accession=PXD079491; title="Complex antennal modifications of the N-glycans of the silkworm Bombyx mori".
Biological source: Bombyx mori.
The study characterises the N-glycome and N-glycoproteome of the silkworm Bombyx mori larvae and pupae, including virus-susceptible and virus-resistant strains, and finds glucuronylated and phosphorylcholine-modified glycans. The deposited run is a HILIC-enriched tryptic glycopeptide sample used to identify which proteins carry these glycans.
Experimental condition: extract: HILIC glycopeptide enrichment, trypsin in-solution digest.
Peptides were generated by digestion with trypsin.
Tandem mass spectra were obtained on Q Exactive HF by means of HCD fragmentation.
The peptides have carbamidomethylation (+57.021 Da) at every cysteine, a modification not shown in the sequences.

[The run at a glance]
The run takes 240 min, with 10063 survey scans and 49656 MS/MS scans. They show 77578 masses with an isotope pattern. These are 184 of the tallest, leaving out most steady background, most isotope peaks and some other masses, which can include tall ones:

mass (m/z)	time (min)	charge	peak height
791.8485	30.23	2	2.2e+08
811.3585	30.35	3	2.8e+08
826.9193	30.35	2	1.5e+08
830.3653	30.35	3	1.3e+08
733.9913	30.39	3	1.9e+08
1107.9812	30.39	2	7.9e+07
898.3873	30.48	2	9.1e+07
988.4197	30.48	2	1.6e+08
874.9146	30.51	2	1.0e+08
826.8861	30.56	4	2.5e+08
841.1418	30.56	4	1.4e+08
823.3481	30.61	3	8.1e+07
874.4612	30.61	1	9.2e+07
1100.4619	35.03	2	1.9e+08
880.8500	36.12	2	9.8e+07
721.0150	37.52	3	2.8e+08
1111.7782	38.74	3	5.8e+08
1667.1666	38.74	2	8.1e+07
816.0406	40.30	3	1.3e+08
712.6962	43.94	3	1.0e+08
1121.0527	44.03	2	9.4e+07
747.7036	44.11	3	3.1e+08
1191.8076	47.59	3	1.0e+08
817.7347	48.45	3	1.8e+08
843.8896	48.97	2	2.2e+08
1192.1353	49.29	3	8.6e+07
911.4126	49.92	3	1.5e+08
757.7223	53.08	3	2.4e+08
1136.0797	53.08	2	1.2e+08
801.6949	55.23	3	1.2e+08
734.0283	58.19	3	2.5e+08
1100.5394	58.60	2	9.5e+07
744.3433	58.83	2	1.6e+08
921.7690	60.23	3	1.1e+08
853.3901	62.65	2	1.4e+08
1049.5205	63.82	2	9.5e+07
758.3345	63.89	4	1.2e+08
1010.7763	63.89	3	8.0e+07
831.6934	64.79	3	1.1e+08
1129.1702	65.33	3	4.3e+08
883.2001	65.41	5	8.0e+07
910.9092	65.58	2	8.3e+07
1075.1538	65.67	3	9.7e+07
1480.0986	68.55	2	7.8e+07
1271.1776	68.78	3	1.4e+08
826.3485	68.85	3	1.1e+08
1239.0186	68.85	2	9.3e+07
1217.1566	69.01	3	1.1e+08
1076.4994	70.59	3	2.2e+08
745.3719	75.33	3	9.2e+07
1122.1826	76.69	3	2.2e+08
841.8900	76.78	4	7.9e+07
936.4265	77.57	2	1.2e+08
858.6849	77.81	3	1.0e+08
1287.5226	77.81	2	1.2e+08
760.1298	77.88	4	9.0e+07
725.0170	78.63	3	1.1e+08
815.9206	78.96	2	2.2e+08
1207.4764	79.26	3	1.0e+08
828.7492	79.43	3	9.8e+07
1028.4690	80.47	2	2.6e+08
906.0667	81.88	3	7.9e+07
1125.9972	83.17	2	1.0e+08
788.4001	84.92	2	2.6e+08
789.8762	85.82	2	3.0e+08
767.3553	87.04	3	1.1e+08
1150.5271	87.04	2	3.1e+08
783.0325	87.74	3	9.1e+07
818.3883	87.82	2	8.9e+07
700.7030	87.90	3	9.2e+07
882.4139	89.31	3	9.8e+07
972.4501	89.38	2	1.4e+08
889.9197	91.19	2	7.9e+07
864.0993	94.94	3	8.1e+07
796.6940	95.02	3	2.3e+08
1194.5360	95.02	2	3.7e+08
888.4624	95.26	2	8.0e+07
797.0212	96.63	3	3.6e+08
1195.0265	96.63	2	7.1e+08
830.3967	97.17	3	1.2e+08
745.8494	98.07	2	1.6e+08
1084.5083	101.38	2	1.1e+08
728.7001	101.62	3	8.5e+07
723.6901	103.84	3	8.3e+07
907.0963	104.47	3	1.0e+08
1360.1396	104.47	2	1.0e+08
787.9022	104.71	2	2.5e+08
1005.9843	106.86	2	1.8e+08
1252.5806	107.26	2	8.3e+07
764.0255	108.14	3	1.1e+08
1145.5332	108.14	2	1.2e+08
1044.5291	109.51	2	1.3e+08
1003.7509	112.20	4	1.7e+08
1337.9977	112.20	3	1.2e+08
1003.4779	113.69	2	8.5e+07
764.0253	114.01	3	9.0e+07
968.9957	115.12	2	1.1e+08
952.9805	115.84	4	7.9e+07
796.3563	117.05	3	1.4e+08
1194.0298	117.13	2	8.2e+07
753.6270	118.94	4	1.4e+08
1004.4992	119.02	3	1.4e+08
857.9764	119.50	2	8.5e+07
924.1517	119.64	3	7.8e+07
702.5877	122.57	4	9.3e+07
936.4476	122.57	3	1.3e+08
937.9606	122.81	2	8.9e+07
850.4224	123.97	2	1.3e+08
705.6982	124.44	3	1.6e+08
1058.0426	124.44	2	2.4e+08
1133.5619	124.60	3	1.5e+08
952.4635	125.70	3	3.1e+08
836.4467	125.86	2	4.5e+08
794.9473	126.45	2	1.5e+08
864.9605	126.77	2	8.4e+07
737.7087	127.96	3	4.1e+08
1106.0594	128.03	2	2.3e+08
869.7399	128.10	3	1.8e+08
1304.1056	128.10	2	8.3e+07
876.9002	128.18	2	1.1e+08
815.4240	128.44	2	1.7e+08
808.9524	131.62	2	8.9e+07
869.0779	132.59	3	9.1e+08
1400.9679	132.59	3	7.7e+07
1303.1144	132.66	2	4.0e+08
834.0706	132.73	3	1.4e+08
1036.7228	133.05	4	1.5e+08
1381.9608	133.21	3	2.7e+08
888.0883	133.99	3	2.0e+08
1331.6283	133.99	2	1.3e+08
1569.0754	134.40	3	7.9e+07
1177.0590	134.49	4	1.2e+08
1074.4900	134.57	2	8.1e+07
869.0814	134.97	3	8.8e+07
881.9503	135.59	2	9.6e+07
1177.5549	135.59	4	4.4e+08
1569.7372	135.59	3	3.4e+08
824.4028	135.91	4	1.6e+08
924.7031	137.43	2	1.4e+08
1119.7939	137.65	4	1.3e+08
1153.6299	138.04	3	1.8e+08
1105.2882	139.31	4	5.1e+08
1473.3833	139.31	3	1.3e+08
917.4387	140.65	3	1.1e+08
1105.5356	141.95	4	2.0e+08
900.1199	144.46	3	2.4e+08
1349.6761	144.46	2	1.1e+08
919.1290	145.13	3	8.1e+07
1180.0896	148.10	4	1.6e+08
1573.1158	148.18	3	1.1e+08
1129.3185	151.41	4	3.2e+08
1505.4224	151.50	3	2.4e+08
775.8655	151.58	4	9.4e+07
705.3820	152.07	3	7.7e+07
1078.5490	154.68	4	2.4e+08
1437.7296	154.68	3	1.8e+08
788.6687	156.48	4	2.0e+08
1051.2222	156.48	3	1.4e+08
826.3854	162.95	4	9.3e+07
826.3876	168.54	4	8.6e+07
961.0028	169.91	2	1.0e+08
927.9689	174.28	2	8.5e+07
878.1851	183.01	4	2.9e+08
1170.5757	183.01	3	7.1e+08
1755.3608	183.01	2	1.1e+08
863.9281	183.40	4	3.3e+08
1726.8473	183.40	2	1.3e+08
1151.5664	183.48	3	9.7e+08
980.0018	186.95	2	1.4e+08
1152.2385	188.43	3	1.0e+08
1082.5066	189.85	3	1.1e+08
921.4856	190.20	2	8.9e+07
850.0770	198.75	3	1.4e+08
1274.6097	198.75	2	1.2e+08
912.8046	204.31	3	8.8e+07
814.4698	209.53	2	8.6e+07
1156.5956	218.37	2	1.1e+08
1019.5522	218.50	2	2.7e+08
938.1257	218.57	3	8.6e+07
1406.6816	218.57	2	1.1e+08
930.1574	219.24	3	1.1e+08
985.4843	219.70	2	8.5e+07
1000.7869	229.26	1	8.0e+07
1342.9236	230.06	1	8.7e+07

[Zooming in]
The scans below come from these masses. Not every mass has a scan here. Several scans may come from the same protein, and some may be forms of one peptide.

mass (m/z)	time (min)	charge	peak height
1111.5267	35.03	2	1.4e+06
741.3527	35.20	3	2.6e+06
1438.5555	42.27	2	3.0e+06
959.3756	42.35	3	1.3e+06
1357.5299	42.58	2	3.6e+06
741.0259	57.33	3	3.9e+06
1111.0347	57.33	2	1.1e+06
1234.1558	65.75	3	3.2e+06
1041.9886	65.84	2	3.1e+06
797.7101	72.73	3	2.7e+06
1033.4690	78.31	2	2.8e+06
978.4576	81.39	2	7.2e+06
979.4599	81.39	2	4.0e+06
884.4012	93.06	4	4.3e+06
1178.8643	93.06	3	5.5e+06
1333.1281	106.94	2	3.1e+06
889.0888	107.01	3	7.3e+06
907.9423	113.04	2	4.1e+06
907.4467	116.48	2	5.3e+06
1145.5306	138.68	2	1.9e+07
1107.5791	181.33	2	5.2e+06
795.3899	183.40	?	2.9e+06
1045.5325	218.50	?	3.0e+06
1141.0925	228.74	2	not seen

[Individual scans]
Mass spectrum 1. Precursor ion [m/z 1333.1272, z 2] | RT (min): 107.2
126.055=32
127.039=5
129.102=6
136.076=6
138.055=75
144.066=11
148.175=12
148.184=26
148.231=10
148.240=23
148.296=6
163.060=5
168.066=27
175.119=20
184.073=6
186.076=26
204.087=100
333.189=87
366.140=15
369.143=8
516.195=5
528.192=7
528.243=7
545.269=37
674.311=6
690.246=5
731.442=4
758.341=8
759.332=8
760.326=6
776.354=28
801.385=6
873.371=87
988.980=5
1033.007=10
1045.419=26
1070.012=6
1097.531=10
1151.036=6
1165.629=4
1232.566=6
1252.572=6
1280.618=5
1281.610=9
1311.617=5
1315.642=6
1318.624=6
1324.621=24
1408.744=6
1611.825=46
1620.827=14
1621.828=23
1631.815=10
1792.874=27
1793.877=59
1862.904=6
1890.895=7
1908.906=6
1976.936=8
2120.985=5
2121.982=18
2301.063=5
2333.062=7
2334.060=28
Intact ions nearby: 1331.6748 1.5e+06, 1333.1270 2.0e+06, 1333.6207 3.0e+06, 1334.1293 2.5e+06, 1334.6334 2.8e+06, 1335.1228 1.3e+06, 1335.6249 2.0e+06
Candidate: SQQEERN[+0.9840]GDLVQGSYSLVEPDGTR
Confidence: 90%
Source protein: Putative cuticle protein (BmorCPR70, C0H6R2)
Matched peaks: {"175.119": "y1", "333.189": "y3", "545.269": "y5", "674.311": "y6", "1280.618": "y12", "1620.827": "y15", "1792.874": "y17", "758.341": "b6", "873.371": "b7", "1045.419": "b9", "2120.985": "b19", "2333.062": "b21", "528.243": "y5-NH3", "1324.621": "precursor-NH3²⁺", "136.076": "imm. Y", "1621.828": "y15 isotope"}

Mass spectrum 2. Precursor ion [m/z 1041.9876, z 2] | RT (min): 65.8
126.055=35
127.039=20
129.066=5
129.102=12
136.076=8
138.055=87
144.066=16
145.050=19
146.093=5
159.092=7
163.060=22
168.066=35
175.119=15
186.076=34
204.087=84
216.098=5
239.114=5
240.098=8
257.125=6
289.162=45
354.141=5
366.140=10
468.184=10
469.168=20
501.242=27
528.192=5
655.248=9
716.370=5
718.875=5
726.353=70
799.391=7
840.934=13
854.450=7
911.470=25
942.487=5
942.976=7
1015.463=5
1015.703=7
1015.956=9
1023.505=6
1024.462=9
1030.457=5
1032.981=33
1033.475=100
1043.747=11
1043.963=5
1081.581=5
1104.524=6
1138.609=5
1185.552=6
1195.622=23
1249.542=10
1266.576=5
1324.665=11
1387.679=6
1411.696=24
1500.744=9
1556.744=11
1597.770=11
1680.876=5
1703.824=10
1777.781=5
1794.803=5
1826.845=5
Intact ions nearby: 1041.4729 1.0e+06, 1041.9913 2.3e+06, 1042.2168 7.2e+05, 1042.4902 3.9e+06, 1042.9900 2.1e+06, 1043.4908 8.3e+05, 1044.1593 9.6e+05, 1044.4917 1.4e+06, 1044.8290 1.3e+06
Candidate: QQNDWSEGGGIGKPQPDNR
Confidence: 99%
Source protein: C-type lectin (767624, Q06FJ6)
Matched peaks: {"175.119": "y1", "289.162": "y2", "501.242": "y4", "726.353": "y6", "854.450": "y7", "911.470": "y8", "1081.581": "y10", "1195.622": "y12", "1324.665": "y13", "1411.696": "y14", "1597.770": "y15", "799.391": "y15²⁺", "1826.845": "y17", "257.125": "b2", "1794.803": "b17", "239.114": "b2-H2O", "240.098": "b2-NH3", "354.141": "b3-NH3", "468.184": "b4-H2O", "469.168": "b4-NH3", "655.248": "b5-NH3", "1777.781": "b17-NH3", "1032.981": "precursor-H2O²⁺", "1033.475": "precursor-NH3²⁺", "159.092": "imm. W"}

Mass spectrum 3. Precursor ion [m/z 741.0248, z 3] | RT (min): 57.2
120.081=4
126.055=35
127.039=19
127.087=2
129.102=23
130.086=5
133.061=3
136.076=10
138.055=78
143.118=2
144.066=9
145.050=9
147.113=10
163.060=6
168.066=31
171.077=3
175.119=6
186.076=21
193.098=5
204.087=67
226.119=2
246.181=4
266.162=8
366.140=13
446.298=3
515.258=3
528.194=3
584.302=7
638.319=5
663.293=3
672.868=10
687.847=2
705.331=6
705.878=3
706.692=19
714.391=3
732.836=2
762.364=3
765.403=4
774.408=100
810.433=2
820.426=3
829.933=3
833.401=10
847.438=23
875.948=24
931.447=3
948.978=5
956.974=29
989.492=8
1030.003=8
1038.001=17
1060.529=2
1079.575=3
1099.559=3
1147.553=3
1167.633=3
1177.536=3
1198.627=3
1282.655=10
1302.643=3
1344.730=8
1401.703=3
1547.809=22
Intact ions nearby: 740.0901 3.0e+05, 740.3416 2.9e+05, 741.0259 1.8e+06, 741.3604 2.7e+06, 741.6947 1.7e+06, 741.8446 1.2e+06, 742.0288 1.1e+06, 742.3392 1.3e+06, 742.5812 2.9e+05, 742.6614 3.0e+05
Candidate: HKDAFSN[+876.3223]VTVVK
Confidence: 90%
Source protein: Sulfatase N-terminal domain-containing protein (101745680, A0A8R2HS52)
Matched peaks: {"147.113": "y1", "246.181": "y2", "446.298": "y4", "1079.575": "y10", "266.162": "b2", "1099.559": "b10", "1198.627": "b11", "129.102": "y1-H2O", "130.086": "y1-NH3", "138.055": "HexNAc fragment", "144.066": "HexNAc fragment", "168.066": "HexNAc-2H2O", "186.076": "HexNAc-H2O", "204.087": "HexNAc", "366.140": "HexHexNAc", "528.194": "Hex2HexNAc", "584.302": "Y2³⁺", "638.319": "Y3³⁺", "672.868": "Y0²⁺", "774.408": "Y1²⁺", "847.438": "Y1+Fuc²⁺", "875.948": "Y2²⁺", "948.978": "Y2+Fuc²⁺", "956.974": "Y3²⁺", "1038.001": "Y4²⁺", "1344.730": "Y0", "1547.809": "Y1", "120.081": "imm. F"}

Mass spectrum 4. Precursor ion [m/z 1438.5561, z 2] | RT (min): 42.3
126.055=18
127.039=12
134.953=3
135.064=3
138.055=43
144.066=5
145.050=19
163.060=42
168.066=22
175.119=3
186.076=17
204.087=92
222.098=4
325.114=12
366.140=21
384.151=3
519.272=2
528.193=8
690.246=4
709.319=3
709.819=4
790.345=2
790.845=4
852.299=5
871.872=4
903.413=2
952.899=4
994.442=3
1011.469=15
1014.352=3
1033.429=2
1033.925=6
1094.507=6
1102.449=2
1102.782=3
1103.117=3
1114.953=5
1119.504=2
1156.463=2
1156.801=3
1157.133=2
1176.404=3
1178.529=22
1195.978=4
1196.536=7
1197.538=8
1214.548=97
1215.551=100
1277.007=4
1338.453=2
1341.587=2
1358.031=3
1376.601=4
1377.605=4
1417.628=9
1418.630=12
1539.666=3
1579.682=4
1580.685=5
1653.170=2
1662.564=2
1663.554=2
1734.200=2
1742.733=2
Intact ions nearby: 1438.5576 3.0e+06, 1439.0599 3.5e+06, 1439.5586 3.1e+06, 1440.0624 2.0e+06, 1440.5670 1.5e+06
Candidate: N[+1864.6342]NTYACIR
Confidence: 90%
Source protein: Sulfatase N-terminal domain-containing protein (101745680, A0A8R2HS52)
Matched peaks: {"175.119": "y1", "519.272": "y4", "138.055": "HexNAc fragment", "144.066": "HexNAc fragment", "168.066": "HexNAc-2H2O", "186.076": "HexNAc-H2O", "204.087": "HexNAc", "366.140": "HexHexNAc", "528.193": "Hex2HexNAc", "709.319": "Y2²⁺", "790.345": "Y3²⁺", "1011.469": "Y0", "1214.548": "Y1", "1417.628": "Y2", "1579.682": "Y3", "709.819": "Y2²⁺ isotope", "790.845": "Y3²⁺ isotope", "1215.551": "Y1 isotope", "1418.630": "Y2 isotope", "1580.685": "Y3 isotope"}

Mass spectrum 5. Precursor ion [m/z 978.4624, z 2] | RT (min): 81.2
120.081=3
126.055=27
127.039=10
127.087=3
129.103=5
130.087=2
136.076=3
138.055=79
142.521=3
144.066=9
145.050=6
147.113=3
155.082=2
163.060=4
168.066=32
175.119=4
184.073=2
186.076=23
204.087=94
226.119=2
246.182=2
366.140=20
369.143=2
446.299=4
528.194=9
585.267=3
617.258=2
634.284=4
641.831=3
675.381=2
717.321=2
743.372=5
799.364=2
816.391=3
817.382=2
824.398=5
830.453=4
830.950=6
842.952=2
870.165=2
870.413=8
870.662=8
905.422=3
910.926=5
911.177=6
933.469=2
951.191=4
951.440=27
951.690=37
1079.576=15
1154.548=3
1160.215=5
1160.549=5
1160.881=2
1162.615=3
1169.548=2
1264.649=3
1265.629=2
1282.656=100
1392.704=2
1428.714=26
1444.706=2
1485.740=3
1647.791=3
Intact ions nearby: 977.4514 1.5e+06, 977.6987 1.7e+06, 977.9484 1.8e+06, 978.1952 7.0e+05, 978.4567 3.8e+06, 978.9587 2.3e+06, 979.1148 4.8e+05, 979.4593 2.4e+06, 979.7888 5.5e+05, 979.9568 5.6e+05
Candidate: DAFSNVTVVK plus an N-glycan near 876 Da; its composition is open
Confidence: 90%
Source protein: Sulfatase N-terminal domain-containing protein (101745680, A0A8R2HS52)
Matched peaks: {"147.113": "y1", "246.182": "y2", "446.299": "y4", "634.284": "b6", "933.469": "b9", "129.103": "y1-H2O", "130.087": "y1-NH3", "617.258": "b6-NH3", "717.321": "b7-H2O", "816.391": "b8-H2O", "817.382": "b8-NH3", "138.055": "HexNAc fragment", "144.066": "HexNAc fragment", "168.066": "HexNAc-2H2O", "186.076": "HexNAc-H2O", "204.087": "HexNAc", "366.140": "HexHexNAc", "528.194": "Hex2HexNAc", "641.831": "Y1²⁺", "743.372": "Y2²⁺", "824.398": "Y3²⁺", "905.422": "Y4²⁺", "1079.576": "Y0", "1282.656": "Y1", "1428.714": "Y1+Fuc", "1485.740": "Y2", "1647.791": "Y3", "120.081": "imm. F"}

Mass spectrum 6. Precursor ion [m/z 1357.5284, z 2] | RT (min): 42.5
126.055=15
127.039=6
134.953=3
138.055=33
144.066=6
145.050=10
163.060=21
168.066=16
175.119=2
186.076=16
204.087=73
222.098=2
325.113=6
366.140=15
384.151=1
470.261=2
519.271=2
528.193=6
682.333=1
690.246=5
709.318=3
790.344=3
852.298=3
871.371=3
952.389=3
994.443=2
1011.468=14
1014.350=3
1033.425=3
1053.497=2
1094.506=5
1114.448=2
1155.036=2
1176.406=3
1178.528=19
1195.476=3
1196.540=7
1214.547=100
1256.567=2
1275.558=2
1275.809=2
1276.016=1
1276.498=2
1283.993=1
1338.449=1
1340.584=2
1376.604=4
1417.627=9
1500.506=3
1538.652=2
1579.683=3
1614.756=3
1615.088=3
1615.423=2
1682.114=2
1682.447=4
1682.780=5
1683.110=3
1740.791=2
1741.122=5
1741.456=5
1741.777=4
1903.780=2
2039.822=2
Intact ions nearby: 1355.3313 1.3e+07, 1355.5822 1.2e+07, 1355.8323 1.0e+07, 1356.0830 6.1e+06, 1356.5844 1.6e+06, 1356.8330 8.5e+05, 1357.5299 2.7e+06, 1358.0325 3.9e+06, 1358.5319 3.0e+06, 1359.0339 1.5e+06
Candidate: N[+1702.5813]NTYACIR
Confidence: 90%
Source protein: Sulfatase N-terminal domain-containing protein (101745680, A0A8R2HS52)
Matched peaks: {"175.119": "y1", "519.271": "y4", "682.333": "y5", "138.055": "HexNAc fragment", "144.066": "HexNAc fragment", "168.066": "HexNAc-2H2O", "186.076": "HexNAc-H2O", "204.087": "HexNAc", "366.140": "HexHexNAc", "528.193": "Hex2HexNAc", "709.318": "Y2²⁺", "790.344": "Y3²⁺", "871.371": "Y4²⁺", "952.389": "Y5²⁺", "1011.468": "Y0", "1214.547": "Y1", "1417.627": "Y2", "1579.683": "Y3", "1903.780": "Y5"}

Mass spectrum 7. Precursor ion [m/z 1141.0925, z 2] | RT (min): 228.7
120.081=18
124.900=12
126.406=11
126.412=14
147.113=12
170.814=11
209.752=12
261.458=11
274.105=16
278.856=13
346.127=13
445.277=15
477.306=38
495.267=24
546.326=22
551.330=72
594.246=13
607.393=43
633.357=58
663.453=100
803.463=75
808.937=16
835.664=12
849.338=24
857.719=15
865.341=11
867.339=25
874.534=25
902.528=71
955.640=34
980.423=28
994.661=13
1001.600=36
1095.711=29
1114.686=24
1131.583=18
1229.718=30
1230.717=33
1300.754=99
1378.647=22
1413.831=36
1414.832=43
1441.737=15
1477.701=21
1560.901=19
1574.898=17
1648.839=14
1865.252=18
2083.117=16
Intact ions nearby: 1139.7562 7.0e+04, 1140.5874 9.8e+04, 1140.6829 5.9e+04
Candidate: no peptide assigned

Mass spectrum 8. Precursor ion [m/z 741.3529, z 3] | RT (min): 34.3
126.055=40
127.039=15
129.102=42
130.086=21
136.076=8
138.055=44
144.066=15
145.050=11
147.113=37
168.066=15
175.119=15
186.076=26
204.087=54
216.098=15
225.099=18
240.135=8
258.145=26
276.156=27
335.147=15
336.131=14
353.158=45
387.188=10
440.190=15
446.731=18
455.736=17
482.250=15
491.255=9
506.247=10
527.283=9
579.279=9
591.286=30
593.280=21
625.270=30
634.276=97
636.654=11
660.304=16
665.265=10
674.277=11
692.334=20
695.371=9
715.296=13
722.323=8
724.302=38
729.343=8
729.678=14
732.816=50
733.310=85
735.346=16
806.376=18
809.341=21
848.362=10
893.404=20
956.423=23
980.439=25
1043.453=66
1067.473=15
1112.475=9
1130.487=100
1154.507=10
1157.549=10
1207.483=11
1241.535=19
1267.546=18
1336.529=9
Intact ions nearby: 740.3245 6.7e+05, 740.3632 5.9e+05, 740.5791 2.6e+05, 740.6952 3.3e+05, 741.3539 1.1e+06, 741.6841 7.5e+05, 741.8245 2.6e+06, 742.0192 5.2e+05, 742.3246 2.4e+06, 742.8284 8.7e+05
Candidate: VPTAASPANTASSSSSNTGSGGGTR
Confidence: 90%
Source protein: Protein alan shepard (A0A8R2DN29)
Matched peaks: {"175.119": "y1", "591.286": "y7", "692.334": "y8", "806.376": "y9", "893.404": "y10", "980.439": "y11", "1067.473": "y12", "1154.507": "y13", "1241.535": "y14", "527.283": "b6", "695.371": "b8", "735.346": "precursor-H2O³⁺"}
Likely interfering peptide: TNHSSFSESTEEK (2+, m/z 741.82): y1 147.113, b2 216.098, y2 276.156, b3 353.158, b4 440.190, y4 506.247, y5 593.280, y6 722.323, y8 956.423, y9 1043.453, y10 1130.487, b11 1207.483, y11 1267.546, b12 1336.529

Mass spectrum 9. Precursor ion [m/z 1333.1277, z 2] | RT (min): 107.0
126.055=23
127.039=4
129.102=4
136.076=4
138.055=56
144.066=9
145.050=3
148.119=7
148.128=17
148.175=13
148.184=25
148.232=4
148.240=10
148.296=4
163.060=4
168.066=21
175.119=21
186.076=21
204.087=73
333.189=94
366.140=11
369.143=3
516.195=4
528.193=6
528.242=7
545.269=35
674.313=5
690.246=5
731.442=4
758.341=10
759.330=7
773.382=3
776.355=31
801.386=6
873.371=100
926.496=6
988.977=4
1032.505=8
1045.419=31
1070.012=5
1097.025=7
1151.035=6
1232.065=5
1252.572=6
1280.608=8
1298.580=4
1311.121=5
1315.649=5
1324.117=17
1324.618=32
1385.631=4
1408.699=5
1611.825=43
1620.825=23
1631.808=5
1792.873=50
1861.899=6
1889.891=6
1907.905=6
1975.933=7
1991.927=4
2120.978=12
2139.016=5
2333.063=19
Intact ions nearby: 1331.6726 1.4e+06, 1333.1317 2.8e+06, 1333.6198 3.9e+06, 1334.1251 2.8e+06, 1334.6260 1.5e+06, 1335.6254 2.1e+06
The same precursor as scan 1 and at about the same time. Shared peaks include that scan's b21, y1, y3, y5, y6, y12, y15 and y17.
Candidate: SQQEERN[+0.9840]GDLVQGSYSLVEPDGTR
Confidence: 90%
Source protein: Putative cuticle protein (BmorCPR70, C0H6R2)
Matched peaks: {"175.119": "y1", "333.189": "y3", "545.269": "y5", "674.313": "y6", "773.382": "y7", "1280.608": "y12", "1620.825": "y15", "1792.873": "y17", "1907.905": "y18", "1032.505": "y19²⁺", "1097.025": "y20²⁺", "758.341": "b6", "873.371": "b7", "1045.419": "b9", "1385.631": "b12", "1991.927": "b18", "2120.978": "b19", "2333.063": "b21", "528.242": "y5-NH3", "1889.891": "y18-H2O", "1324.117": "precursor-H2O²⁺", "1324.618": "precursor-NH3²⁺", "136.076": "imm. Y"}

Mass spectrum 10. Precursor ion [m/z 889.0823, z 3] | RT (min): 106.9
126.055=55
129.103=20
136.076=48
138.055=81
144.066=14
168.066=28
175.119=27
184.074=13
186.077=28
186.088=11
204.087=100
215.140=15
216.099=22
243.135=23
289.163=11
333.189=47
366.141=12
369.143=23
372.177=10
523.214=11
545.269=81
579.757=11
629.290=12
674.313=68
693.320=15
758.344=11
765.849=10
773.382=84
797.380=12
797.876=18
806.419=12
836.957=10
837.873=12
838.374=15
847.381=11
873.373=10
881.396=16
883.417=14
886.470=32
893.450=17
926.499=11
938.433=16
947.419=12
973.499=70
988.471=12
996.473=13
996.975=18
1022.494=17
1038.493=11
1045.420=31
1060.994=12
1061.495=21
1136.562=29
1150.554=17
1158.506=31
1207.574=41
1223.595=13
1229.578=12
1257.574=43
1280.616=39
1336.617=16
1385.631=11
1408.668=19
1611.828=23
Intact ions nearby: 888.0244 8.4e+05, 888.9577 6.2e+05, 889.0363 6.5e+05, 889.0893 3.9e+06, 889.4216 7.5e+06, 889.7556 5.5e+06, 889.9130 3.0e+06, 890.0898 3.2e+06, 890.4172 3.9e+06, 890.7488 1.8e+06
The same neutral mass as scan 1, in a different charge state and at about the same time. The peaks in common include scan 1's b6, b7, b9, y1, y3, y5, y6 and y12.
Candidate: SQQEERN[+0.9840]GDLVQGSYSLVEPDGTR
Confidence: 98%
Source protein: Putative cuticle protein (BmorCPR70, C0H6R2)
Matched peaks: {"175.119": "y1", "333.189": "y3", "545.269": "y5", "674.313": "y6", "773.382": "y7", "886.470": "y8", "973.499": "y9", "1136.562": "y10", "1223.595": "y11", "1280.616": "y12", "1408.668": "y13", "216.099": "b2", "758.344": "b6", "873.373": "b7", "1045.420": "b9", "523.214": "b9²⁺", "1158.506": "b10", "579.757": "b10²⁺", "1257.574": "b11", "629.290": "b11²⁺", "1385.631": "b12", "693.320": "b12²⁺", "996.473": "b18²⁺", "1060.994": "b19²⁺", "837.873": "b15-H2O²⁺", "838.374": "b15-NH3²⁺", "881.396": "b16-H2O²⁺", "938.433": "b17-NH3²⁺", "1229.578": "a11", "883.417": "precursor-NH3³⁺", "186.088": "int(QG)", "136.076": "imm. Y", "996.975": "b18²⁺ isotope", "1061.495": "b19²⁺ isotope"}

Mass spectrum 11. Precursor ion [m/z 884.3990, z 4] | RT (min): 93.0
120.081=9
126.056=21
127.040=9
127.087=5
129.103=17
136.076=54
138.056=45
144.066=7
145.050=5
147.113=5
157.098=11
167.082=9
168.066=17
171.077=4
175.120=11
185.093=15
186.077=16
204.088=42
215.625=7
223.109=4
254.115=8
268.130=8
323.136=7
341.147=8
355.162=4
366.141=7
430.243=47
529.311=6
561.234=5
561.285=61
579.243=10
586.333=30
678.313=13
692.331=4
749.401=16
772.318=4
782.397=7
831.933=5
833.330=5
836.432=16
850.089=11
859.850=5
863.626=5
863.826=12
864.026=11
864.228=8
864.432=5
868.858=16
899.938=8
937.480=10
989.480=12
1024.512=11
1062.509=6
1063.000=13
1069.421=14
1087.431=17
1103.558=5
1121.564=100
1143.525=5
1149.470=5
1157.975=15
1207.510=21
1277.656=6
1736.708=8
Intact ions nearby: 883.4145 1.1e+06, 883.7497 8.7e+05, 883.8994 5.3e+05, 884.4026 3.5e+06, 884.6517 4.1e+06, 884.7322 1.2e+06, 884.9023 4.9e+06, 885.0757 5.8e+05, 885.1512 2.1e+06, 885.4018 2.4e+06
Candidate: EEASSSSHGGSAPSSSYGAPSSSYGVPSTSYGVPSAR
Confidence: 90%
Source protein: Putative cuticle protein (BmorCPG20, C0H6E7)
Matched peaks: {"175.120": "y1", "430.243": "y4", "215.625": "y4²⁺", "529.311": "y5", "586.333": "y6", "749.401": "y7", "836.432": "y8", "937.480": "y9", "1024.512": "y10", "1121.564": "y11", "561.285": "y11²⁺", "1277.656": "y13", "899.938": "y18²⁺", "1087.431": "b12", "1736.708": "b19", "868.858": "b19²⁺", "1157.975": "b25²⁺", "1207.510": "b26²⁺", "1103.558": "y11-H2O", "1069.421": "b12-H2O", "859.850": "b19-H2O²⁺", "129.103": "int(GV-CO)", "157.098": "int(GV)", "167.082": "int(PS-H2O)", "185.093": "int(PS)", "579.243": "int(PSSSYG)", "136.076": "imm. Y"}

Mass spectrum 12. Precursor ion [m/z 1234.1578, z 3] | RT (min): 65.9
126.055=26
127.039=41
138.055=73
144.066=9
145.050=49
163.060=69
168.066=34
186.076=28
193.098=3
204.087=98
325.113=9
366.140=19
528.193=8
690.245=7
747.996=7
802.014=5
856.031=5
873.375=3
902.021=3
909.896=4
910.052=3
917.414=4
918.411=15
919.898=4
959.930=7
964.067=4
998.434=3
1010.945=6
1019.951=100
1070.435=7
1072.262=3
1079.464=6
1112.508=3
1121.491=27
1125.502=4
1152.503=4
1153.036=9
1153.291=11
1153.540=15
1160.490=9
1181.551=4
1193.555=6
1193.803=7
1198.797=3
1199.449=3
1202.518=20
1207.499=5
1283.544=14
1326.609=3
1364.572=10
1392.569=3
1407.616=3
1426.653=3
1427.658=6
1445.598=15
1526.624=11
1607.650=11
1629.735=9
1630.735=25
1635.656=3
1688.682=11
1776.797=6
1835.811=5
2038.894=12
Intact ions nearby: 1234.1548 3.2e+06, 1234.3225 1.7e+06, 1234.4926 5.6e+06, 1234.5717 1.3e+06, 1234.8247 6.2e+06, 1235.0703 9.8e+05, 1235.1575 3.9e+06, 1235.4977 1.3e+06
Candidate: TVN[+1864.6342]NSLHGGCYGENWK
Confidence: 90%
Source protein: Sulfatase N-terminal domain-containing protein (101745680, A0A8R2HS52)
Matched peaks: {"1070.435": "y9", "1207.499": "y10", "1407.616": "y12", "138.055": "HexNAc fragment", "144.066": "HexNAc fragment", "168.066": "HexNAc-2H2O", "186.076": "HexNAc-H2O", "204.087": "HexNAc", "366.140": "HexHexNAc", "528.193": "Hex2HexNAc", "747.996": "Y2³⁺", "802.014": "Y3³⁺", "856.031": "Y4³⁺", "910.052": "Y5³⁺", "918.411": "Y0²⁺", "1019.951": "Y1²⁺", "1121.491": "Y2²⁺", "1202.518": "Y3²⁺", "1283.544": "Y4²⁺", "1364.572": "Y5²⁺", "1835.811": "Y0", "2038.894": "Y1"}

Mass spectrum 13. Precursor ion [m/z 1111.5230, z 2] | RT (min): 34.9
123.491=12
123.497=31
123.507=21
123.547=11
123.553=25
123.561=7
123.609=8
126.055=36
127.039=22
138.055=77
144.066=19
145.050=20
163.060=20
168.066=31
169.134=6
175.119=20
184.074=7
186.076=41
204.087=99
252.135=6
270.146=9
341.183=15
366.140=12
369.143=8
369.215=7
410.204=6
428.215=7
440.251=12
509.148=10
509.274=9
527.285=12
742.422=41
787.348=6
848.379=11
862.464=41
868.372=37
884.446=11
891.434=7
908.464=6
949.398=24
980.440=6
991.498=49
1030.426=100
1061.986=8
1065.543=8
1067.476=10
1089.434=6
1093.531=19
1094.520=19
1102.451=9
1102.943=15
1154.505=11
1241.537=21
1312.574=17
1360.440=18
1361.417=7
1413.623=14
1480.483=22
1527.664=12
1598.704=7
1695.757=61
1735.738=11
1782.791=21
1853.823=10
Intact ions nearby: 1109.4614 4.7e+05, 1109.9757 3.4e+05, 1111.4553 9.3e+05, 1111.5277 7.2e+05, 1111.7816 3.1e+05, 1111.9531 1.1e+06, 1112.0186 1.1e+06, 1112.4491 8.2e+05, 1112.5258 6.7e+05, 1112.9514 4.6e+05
The same neutral mass as scan 8, in a different charge state. Recurring here: scan 8's b6, y1, y11, y12, y13 and y14.
Candidate: VPTAASPANTASSSSSNTGSGGGTR
Confidence: 99%
Source protein: Protein alan shepard (A0A8R2DN29)
Matched peaks: {"175.119": "y1", "980.440": "y11", "1067.476": "y12", "1154.505": "y13", "1241.537": "y14", "1312.574": "y15", "1413.623": "y16", "1527.664": "y17", "1598.704": "y18", "1695.757": "y19", "848.379": "y19²⁺", "1782.791": "y20", "1853.823": "y21", "1061.986": "y24²⁺", "369.215": "b4", "440.251": "b5", "527.285": "b6", "509.274": "b6-H2O", "169.134": "a2", "252.135": "int(PTA-H2O)", "270.146": "int(PTA)", "341.183": "int(PTAA)", "428.215": "int(PTAAS)"}

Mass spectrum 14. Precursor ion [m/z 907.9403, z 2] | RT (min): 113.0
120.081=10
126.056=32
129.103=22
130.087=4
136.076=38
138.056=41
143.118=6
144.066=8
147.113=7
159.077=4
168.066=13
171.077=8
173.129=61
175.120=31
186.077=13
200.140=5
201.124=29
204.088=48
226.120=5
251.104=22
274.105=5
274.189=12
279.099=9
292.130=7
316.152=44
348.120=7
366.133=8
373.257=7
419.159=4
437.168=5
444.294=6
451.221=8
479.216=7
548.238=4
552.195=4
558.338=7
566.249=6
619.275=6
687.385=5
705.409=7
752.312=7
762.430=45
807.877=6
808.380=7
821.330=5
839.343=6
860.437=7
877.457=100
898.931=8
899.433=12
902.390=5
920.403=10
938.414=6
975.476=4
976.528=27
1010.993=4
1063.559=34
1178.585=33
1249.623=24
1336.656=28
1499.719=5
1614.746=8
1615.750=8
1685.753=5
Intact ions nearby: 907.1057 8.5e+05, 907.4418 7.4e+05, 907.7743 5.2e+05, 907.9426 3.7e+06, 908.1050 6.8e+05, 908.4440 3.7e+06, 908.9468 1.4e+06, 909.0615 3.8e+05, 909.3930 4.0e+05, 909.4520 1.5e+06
Candidate: TVDYSADSVN[+0.9840]GFNAVVR
Confidence: 99%
Source protein: Putative cuticle protein (BmorCPR70, C0H6R2)
Matched peaks: {"175.120": "y1", "274.189": "y2", "373.257": "y3", "444.294": "y4", "558.338": "y5", "705.409": "y6", "762.430": "y7", "877.457": "y8", "976.528": "y9", "1063.559": "y10", "1178.585": "y11", "1249.623": "y12", "1336.656": "y13", "1499.719": "y14", "1614.746": "y15", "807.877": "y15²⁺", "201.124": "b2", "316.152": "b3", "479.216": "b4", "566.249": "b5", "752.312": "b7", "839.343": "b8", "938.414": "b9", "860.437": "y8-NH3", "548.238": "b5-H2O", "619.275": "b6-H2O", "821.330": "b8-H2O", "920.403": "b9-H2O", "173.129": "a2", "451.221": "a4", "898.931": "precursor-H2O²⁺", "159.077": "int(SA)", "251.104": "int(YS)", "274.105": "int(SAD)", "279.099": "int(DY)", "348.120": "int(DYS-H2O)", "366.133": "int(DYS)", "437.168": "int(DYSA)", "120.081": "imm. F", "136.076": "imm. Y", "808.380": "y15²⁺ isotope", "899.433": "precursor-H2O²⁺ isotope", "1615.750": "y15 isotope"}

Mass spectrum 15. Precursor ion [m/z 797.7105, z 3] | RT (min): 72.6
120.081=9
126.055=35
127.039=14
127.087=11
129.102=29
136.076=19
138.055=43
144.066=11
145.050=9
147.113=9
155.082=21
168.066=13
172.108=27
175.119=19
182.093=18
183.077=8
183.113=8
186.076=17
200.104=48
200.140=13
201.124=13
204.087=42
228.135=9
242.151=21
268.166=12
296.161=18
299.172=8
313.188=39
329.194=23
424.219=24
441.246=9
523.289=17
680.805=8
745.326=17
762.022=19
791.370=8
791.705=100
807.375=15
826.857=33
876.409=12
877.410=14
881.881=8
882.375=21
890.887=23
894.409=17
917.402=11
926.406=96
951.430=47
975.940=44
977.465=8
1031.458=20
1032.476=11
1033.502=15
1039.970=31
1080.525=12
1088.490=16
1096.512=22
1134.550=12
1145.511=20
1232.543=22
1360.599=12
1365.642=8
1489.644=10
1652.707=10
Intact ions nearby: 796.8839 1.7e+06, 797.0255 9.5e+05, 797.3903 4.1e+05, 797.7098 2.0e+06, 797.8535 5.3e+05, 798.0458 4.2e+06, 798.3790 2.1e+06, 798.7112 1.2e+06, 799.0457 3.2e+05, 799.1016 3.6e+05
Candidate: QAIQVAQYEQSGHGSGGSGGYPGR
Confidence: 99%
Source protein: Putative cuticle protein (BmorCPG20, C0H6E7)
Matched peaks: {"175.119": "y1", "329.194": "y3", "807.375": "y9", "894.409": "y10", "951.430": "y11", "1088.490": "y12", "1145.511": "y13", "1232.543": "y14", "1360.599": "y15", "680.805": "y15²⁺", "1489.644": "y16", "745.326": "y16²⁺", "1652.707": "y17", "826.857": "y17²⁺", "890.887": "y18²⁺", "926.406": "y19²⁺", "975.940": "y20²⁺", "1039.970": "y21²⁺", "1096.512": "y22²⁺", "200.104": "b2", "313.188": "b3", "441.246": "b4", "881.881": "y18-H2O²⁺", "882.375": "y18-NH3²⁺", "917.402": "y19-H2O²⁺", "1031.458": "y21-NH3²⁺", "182.093": "b2-H2O", "183.077": "b2-NH3", "296.161": "b3-NH3", "424.219": "b4-NH3", "523.289": "b5-NH3", "172.108": "a2", "791.705": "precursor-H2O³⁺", "127.087": "int(PG-CO)", "155.082": "int(PG)", "200.140": "int(QV-CO)", "228.135": "int(QV)", "242.151": "int(IQ)", "299.172": "int(QVA)", "136.076": "imm. Y"}

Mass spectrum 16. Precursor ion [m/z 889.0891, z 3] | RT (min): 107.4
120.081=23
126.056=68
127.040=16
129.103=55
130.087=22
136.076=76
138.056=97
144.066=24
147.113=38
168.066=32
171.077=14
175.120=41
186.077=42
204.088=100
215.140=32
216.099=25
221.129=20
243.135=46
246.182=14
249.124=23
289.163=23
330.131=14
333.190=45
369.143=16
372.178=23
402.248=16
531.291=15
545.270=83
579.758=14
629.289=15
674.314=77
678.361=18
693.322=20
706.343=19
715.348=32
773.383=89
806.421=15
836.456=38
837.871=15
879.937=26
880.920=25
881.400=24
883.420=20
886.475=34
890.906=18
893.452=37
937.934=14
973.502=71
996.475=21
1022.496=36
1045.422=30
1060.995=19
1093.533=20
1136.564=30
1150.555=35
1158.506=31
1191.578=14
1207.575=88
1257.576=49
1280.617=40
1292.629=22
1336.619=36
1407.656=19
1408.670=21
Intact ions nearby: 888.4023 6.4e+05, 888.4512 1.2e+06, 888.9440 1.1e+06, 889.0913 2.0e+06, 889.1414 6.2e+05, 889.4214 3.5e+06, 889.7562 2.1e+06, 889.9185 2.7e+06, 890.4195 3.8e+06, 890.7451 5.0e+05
Same neutral mass as scan 9, in a different charge state and at about the same time. Shared peaks include scan 9's b9, y1, y3, y5, y6, y7 and y12.
Candidate: SQQEERN[+0.9840]GDLVQGSYSLVEPDGTR
Confidence: 95%
Source protein: Putative cuticle protein (BmorCPR70, C0H6R2)
Matched peaks: {"175.120": "y1", "333.190": "y3", "545.270": "y5", "674.314": "y6", "773.383": "y7", "886.475": "y8", "973.502": "y9", "1136.564": "y10", "1280.617": "y12", "1408.670": "y13", "216.099": "b2", "1045.422": "b9", "1158.506": "b10", "579.758": "b10²⁺", "1257.576": "b11", "629.289": "b11²⁺", "693.322": "b12²⁺", "996.475": "b18²⁺", "1060.995": "b19²⁺", "837.871": "b15-H2O²⁺", "937.934": "b17-H2O²⁺", "883.420": "precursor-NH3³⁺", "136.076": "imm. Y"}

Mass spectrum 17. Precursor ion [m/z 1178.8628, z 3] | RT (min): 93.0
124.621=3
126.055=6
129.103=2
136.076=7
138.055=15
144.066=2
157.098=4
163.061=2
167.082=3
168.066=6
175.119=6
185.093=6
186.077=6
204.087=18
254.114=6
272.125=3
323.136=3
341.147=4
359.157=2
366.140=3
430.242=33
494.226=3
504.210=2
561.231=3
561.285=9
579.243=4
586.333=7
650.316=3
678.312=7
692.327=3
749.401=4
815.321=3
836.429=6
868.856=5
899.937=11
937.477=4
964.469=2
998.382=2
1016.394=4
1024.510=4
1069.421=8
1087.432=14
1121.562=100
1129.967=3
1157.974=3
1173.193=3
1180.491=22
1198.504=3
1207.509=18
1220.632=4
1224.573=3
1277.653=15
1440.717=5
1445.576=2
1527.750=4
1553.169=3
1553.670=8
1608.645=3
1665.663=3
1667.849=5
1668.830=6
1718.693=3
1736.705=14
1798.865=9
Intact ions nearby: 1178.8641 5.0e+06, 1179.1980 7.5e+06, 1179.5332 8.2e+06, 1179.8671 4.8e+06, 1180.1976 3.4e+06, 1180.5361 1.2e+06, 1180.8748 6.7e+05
The same neutral mass as scan 11, in a different charge state and at about the same time. Recurring here: that scan's y7, y8, y9, y10, y11, y11²⁺, y13 and y18²⁺.
Candidate: EEASSSSHGGSAPSSSYGAPSSSYGVPSTSYGVPSAR
Confidence: 99%
Source protein: Putative cuticle protein (BmorCPG20, C0H6E7)
Matched peaks: {"175.119": "y1", "430.242": "y4", "586.333": "y6", "749.401": "y7", "836.429": "y8", "937.477": "y9", "1024.510": "y10", "1121.562": "y11", "561.285": "y11²⁺", "1220.632": "y12", "1277.653": "y13", "1440.717": "y14", "1527.750": "y15", "1798.865": "y18", "899.937": "y18²⁺", "1224.573": "y25²⁺", "815.321": "b8", "1016.394": "b11", "1087.432": "b12", "1445.576": "b16", "1608.645": "b17", "1665.663": "b18", "1736.705": "b19", "868.856": "b19²⁺", "1157.974": "b25²⁺", "1207.509": "b26²⁺", "1553.169": "b33²⁺", "998.382": "b11-H2O", "1069.421": "b12-H2O", "1718.693": "b19-H2O", "1198.504": "b26-H2O²⁺", "1173.193": "precursor-NH3³⁺", "129.103": "int(GV-CO)", "157.098": "int(GV)", "167.082": "int(PS-H2O)", "185.093": "int(PS)", "254.114": "int(PSS-H2O)", "272.125": "int(PSS)", "359.157": "int(PSSS)", "579.243": "int(PSSSYG)", "136.076": "imm. Y", "1553.670": "b33²⁺ isotope"}

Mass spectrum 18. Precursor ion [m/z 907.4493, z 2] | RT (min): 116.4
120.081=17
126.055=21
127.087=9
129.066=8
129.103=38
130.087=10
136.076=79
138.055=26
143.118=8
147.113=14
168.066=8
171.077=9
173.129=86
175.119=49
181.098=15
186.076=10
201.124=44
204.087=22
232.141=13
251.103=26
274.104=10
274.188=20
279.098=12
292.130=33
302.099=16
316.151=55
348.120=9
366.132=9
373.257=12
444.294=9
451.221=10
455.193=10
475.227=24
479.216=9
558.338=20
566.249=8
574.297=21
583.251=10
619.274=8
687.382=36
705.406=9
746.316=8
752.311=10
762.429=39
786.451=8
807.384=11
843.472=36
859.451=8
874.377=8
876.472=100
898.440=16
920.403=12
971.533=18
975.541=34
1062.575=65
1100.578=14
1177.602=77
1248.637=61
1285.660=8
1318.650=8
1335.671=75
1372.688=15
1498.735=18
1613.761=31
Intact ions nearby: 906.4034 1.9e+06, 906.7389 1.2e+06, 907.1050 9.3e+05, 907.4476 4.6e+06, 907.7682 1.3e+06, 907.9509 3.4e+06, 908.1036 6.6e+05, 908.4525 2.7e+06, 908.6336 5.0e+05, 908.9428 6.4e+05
Compared with scan 14, the neutral mass is about 0.98 Da lighter. Shared peaks include that scan's b7, y1, y2, y3, y4, y5, y6 and y7. Shifted by that mass: scan 14's y8 to 876.472, y9 to 975.541, y10 to 1062.575, y11 to 1177.602, y12 to 1248.637.
Candidate: TVDYSADSVNGFNAVVR
Confidence: 99%
Source protein: Putative cuticle protein (BmorCPR70, C0H6R2)
Matched peaks: {"175.119": "y1", "274.188": "y2", "373.257": "y3", "444.294": "y4", "558.338": "y5", "705.406": "y6", "762.429": "y7", "876.472": "y8", "975.541": "y9", "1062.575": "y10", "1177.602": "y11", "1248.637": "y12", "1335.671": "y13", "1498.735": "y14", "1613.761": "y15", "807.384": "y15²⁺", "201.124": "b2", "316.151": "b3", "479.216": "b4", "566.249": "b5", "752.311": "b7", "859.451": "y8-NH3", "1318.650": "y13-NH3", "619.274": "b6-H2O", "920.403": "b9-H2O", "173.129": "a2", "451.221": "a4", "898.440": "precursor-H2O²⁺", "251.103": "int(YS)", "274.104": "int(SAD)", "279.098": "int(DY)", "348.120": "int(DYS-H2O)", "366.132": "int(DYS)", "120.081": "imm. F", "136.076": "imm. Y"}

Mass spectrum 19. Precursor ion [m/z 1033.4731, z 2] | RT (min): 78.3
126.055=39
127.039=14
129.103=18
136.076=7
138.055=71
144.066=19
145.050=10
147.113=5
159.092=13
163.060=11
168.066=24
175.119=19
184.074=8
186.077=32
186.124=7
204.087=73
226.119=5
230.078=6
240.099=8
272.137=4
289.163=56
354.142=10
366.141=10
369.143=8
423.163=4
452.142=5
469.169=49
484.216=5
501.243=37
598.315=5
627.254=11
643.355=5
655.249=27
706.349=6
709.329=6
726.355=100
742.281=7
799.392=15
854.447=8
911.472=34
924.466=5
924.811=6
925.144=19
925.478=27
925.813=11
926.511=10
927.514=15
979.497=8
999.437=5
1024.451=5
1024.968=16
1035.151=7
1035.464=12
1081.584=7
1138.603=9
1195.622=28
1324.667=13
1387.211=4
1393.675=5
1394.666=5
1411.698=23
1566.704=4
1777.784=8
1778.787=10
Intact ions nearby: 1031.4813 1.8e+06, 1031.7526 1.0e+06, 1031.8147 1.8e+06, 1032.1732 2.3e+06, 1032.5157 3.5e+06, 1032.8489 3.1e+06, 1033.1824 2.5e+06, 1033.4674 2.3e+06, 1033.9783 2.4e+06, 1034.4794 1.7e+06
Against scan 2, this peptide measures about 17.03 Da lighter. The peaks in common include scan 2's y6, y7, y8, y10, y12, y13, y14 and y15²⁺. Shifted by that mass: scan 2's b2 to 240.099, b17 to 1777.784.
Candidate: [-17.0265]-QQNDWSEGGGIGKPQPDNR
Confidence: 99%
Source protein: C-type lectin (767624, Q06FJ6)
Matched peaks: {"175.119": "y1", "289.163": "y2", "501.243": "y4", "726.355": "y6", "854.447": "y7", "911.472": "y8", "1081.584": "y10", "1138.603": "y11", "1195.622": "y12", "598.315": "y12²⁺", "1324.667": "y13", "1411.698": "y14", "706.349": "y14²⁺", "799.392": "y15²⁺", "240.099": "b2", "354.142": "b3", "469.169": "b4", "655.249": "b5", "742.281": "b6", "1777.784": "b17", "272.137": "y2-NH3", "484.216": "y4-NH3", "709.329": "y6-NH3", "1393.675": "y14-H2O", "1394.666": "y14-NH3", "452.142": "b4-NH3", "627.254": "a5", "1024.968": "precursor-NH3²⁺", "186.124": "int(GK)", "226.119": "int(PQ)", "230.078": "int(ND)", "159.092": "imm. W", "1778.787": "b17 isotope"}

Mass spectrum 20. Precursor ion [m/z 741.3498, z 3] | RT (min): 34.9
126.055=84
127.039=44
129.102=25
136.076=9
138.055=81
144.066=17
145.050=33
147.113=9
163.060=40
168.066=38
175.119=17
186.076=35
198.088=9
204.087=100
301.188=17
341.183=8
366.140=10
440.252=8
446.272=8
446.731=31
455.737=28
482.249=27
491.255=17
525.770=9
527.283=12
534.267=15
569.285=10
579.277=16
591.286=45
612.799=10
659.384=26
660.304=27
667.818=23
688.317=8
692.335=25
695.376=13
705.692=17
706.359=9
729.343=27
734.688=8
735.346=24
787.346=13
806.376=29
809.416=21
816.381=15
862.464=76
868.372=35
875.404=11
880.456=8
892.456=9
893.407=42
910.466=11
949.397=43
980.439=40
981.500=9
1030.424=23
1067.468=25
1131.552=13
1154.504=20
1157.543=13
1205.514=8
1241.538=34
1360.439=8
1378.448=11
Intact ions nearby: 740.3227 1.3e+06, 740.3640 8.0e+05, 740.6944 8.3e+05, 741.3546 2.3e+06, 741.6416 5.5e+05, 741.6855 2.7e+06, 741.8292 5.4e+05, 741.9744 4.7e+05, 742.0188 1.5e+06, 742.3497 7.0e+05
Same neutral mass as scan 13, in a different charge state and at about the same time. Shared peaks include that scan's b5, b6, y1, y11, y12, y13 and y14.
Candidate: VPTAASPANTASSSSSNTGSGGGTR
Confidence: 98%
Source protein: Protein alan shepard (A0A8R2DN29)
Matched peaks: {"175.119": "y1", "534.267": "y6", "591.286": "y7", "692.335": "y8", "806.376": "y9", "893.407": "y10", "980.439": "y11", "1067.468": "y12", "1154.504": "y13", "1241.538": "y14", "440.252": "b5", "527.283": "b6", "695.376": "b8", "809.416": "b9", "910.466": "b10", "981.500": "b11", "875.404": "y10-H2O", "892.456": "b10-H2O", "735.346": "precursor-H2O³⁺", "341.183": "int(PTAA)"}

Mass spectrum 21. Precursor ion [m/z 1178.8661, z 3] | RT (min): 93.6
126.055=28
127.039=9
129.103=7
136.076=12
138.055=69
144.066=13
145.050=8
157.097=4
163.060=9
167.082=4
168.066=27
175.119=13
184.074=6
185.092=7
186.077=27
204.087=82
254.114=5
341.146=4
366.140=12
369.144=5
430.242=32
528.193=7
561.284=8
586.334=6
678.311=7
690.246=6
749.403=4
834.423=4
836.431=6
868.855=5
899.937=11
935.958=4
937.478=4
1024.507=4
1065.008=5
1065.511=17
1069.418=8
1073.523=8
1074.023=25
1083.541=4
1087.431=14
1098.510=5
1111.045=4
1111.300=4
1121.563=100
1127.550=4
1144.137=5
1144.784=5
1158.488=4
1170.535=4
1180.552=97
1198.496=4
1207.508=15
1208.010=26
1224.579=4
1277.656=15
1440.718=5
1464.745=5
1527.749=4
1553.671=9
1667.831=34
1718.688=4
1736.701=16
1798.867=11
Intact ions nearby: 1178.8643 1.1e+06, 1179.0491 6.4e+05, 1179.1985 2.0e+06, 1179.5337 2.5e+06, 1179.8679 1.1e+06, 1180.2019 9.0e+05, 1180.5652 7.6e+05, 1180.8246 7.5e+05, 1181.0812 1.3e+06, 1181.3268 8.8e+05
The same neutral mass as scan 11, at another charge. Recurring here: scan 11's y7, y8, y9, y10, y11, y11²⁺, y13 and y18²⁺.
Candidate: EEASSSSHGGSAPSSSYGAPSSSYGVPSTSYGVPSAR
Confidence: 90%
Source protein: Putative cuticle protein (BmorCPG20, C0H6E7)
Matched peaks: {"175.119": "y1", "430.242": "y4", "586.334": "y6", "749.403": "y7", "836.431": "y8", "937.478": "y9", "1024.507": "y10", "1121.563": "y11", "561.284": "y11²⁺", "1277.656": "y13", "1440.718": "y14", "1527.749": "y15", "1798.867": "y18", "899.937": "y18²⁺", "1224.579": "y25²⁺", "1087.431": "b12", "1736.701": "b19", "868.855": "b19²⁺", "1207.508": "b26²⁺", "1069.418": "b12-H2O", "1718.688": "b19-H2O", "1198.496": "b26-H2O²⁺", "136.076": "imm. Y", "1208.010": "b26²⁺ isotope"}

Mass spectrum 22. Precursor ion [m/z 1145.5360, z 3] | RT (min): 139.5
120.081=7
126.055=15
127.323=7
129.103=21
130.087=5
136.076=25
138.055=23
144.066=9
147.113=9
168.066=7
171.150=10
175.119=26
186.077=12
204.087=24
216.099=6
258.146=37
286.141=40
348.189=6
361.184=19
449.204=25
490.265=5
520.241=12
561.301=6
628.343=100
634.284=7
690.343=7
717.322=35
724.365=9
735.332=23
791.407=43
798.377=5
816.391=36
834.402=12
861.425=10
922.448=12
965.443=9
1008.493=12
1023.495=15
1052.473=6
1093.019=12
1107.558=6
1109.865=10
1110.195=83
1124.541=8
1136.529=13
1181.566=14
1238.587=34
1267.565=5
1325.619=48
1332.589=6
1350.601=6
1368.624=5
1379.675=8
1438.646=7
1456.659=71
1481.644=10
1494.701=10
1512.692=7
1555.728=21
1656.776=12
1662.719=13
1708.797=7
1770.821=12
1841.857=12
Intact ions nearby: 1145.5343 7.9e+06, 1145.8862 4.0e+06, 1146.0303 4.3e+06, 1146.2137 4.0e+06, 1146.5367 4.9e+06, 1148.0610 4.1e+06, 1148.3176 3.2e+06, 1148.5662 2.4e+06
Candidate: VVQCLVSHNCSLDTIDVDGNTVFHYAAASNK
Confidence: 90%
Source protein: phospholipase A2 (A0A8R1WNI2)
Matched peaks: {"147.113": "y1", "348.189": "y3", "490.265": "y5", "561.301": "y6", "724.365": "y7", "861.425": "y8", "1008.493": "y9", "1107.558": "y10", "1379.675": "y13", "690.343": "y13²⁺", "1494.701": "y14", "1708.797": "y16", "1368.624": "y25²⁺", "1512.692": "b13", "1841.857": "b16", "129.103": "y1-H2O", "130.087": "y1-NH3", "1267.565": "b11-NH3", "634.284": "b11-NH3²⁺", "798.377": "b14-H2O²⁺", "171.150": "a2", "120.081": "imm. F", "136.076": "imm. Y"}

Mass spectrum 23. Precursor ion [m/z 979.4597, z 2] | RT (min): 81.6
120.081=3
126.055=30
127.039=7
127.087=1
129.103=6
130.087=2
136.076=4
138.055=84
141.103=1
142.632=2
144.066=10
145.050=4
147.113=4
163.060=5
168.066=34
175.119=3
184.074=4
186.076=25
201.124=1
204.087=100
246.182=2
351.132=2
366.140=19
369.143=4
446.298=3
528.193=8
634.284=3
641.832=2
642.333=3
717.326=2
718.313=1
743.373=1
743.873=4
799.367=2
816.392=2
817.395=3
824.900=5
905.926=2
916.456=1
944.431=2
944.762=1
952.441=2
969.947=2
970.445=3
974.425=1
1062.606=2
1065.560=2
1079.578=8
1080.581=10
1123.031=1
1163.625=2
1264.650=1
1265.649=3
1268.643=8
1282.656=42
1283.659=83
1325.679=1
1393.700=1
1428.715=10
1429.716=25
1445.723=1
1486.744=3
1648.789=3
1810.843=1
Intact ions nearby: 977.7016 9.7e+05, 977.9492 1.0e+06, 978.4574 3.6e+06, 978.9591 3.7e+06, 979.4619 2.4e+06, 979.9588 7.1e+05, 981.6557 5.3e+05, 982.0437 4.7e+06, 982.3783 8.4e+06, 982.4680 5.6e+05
Candidate: DAFSN[+876.3223]VTVVK via the M+2 peak
Confidence: 90%
Source protein: Sulfatase N-terminal domain-containing protein (101745680, A0A8R2HS52)
Matched peaks: {"147.113": "y1", "246.182": "y2", "446.298": "y4", "634.284": "b6", "129.103": "y1-H2O", "130.087": "y1-NH3", "717.326": "b7-H2O", "718.313": "b7-NH3", "816.392": "b8-H2O", "916.456": "b9-NH3", "138.055": "HexNAc fragment", "144.066": "HexNAc fragment", "168.066": "HexNAc-2H2O", "186.076": "HexNAc-H2O", "204.087": "HexNAc", "366.140": "HexHexNAc", "528.193": "Hex2HexNAc", "641.832": "Y1²⁺", "743.373": "Y2²⁺", "1079.578": "Y0", "1282.656": "Y1", "1428.715": "Y1+Fuc", "201.124": "int(VT)", "120.081": "imm. F", "642.333": "Y1²⁺ isotope", "743.873": "Y2²⁺ isotope", "817.395": "b8-H2O isotope", "1080.581": "Y0 isotope", "1283.659": "Y1 isotope", "1429.716": "Y1+Fuc isotope"}

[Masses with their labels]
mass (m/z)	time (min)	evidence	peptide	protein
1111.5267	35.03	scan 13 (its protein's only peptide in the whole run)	VPTAASPANTASSSSSNTGSGGGTR	Protein alan shepard (A0A8R2DN29) (rests on one peptide)
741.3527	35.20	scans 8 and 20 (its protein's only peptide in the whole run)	VPTAASPANTASSSSSNTGSGGGTR	Protein alan shepard (A0A8R2DN29) (rests on one peptide)
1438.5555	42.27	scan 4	N[+1864.6342]NTYACIR	Sulfatase N-terminal domain-containing protein (A0A8R2HS52)
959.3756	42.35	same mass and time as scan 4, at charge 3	N[+1864.6342]NTYACIR	Sulfatase N-terminal domain-containing protein (A0A8R2HS52)
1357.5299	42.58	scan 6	N[+1702.5813]NTYACIR	Sulfatase N-terminal domain-containing protein (A0A8R2HS52)
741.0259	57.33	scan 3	HKDAFSN[+876.3223]VTVVK	Sulfatase N-terminal domain-containing protein (A0A8R2HS52)
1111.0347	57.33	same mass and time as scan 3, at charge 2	HKDAFSN[+876.3223]VTVVK	Sulfatase N-terminal domain-containing protein (A0A8R2HS52)
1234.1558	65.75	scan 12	TVN[+1864.6342]NSLHGGCYGENWK	Sulfatase N-terminal domain-containing protein (A0A8R2HS52)
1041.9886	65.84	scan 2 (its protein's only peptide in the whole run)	QQNDWSEGGGIGKPQPDNR	C-type lectin (Q06FJ6) (rests on one peptide)
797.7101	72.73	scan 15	QAIQVAQYEQSGHGSGGSGGYPGR	BmorCPG20
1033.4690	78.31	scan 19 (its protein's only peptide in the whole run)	[-17.0265]-QQNDWSEGGGIGKPQPDNR	C-type lectin (Q06FJ6) (rests on one peptide)
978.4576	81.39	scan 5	DAFSNVTVVK plus an N-glycan near 876 Da; its composition is open	Sulfatase N-terminal domain-containing protein (A0A8R2HS52)
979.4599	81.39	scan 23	DAFSN[+876.3223]VTVVK via the M+2 peak	Sulfatase N-terminal domain-containing protein (A0A8R2HS52)
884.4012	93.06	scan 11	EEASSSSHGGSAPSSSYGAPSSSYGVPSTSYGVPSAR	BmorCPG20
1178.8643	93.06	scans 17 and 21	EEASSSSHGGSAPSSSYGAPSSSYGVPSTSYGVPSAR	BmorCPG20
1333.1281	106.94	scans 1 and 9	SQQEERN[+0.9840]GDLVQGSYSLVEPDGTR	BmorCPR70
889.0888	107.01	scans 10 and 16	SQQEERN[+0.9840]GDLVQGSYSLVEPDGTR	BmorCPR70
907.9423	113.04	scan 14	TVDYSADSVN[+0.9840]GFNAVVR	BmorCPR70
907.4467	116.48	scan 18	TVDYSADSVNGFNAVVR	BmorCPR70
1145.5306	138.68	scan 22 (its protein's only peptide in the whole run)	VVQCLVSHNCSLDTIDVDGNTVFHYAAASNK	phospholipase A2 (A0A8R1WNI2) (rests on one peptide)
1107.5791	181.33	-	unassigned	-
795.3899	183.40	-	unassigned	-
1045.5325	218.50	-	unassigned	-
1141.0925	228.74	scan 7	unassigned	-

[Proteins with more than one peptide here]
- Scans 1, 9, 10, 14, 16 and 18: 2 peptides of Putative cuticle protein (BmorCPR70, C0H6R2). These scans cover residues 61-84 and 86-102 of its 194 residues.
- Scans 3, 4, 5, 6, 12 and 23: 4 peptides of Sulfatase N-terminal domain-containing protein (101745680, A0A8R2HS52). These scans cover residues 83-98, 212-223 and 417-424 of its 498 residues.
- Scans 11, 15, 17 and 21: 2 peptides of Putative cuticle protein (BmorCPG20, C0H6E7). These scans cover residues 79-115 and 126-149 of its 159 residues.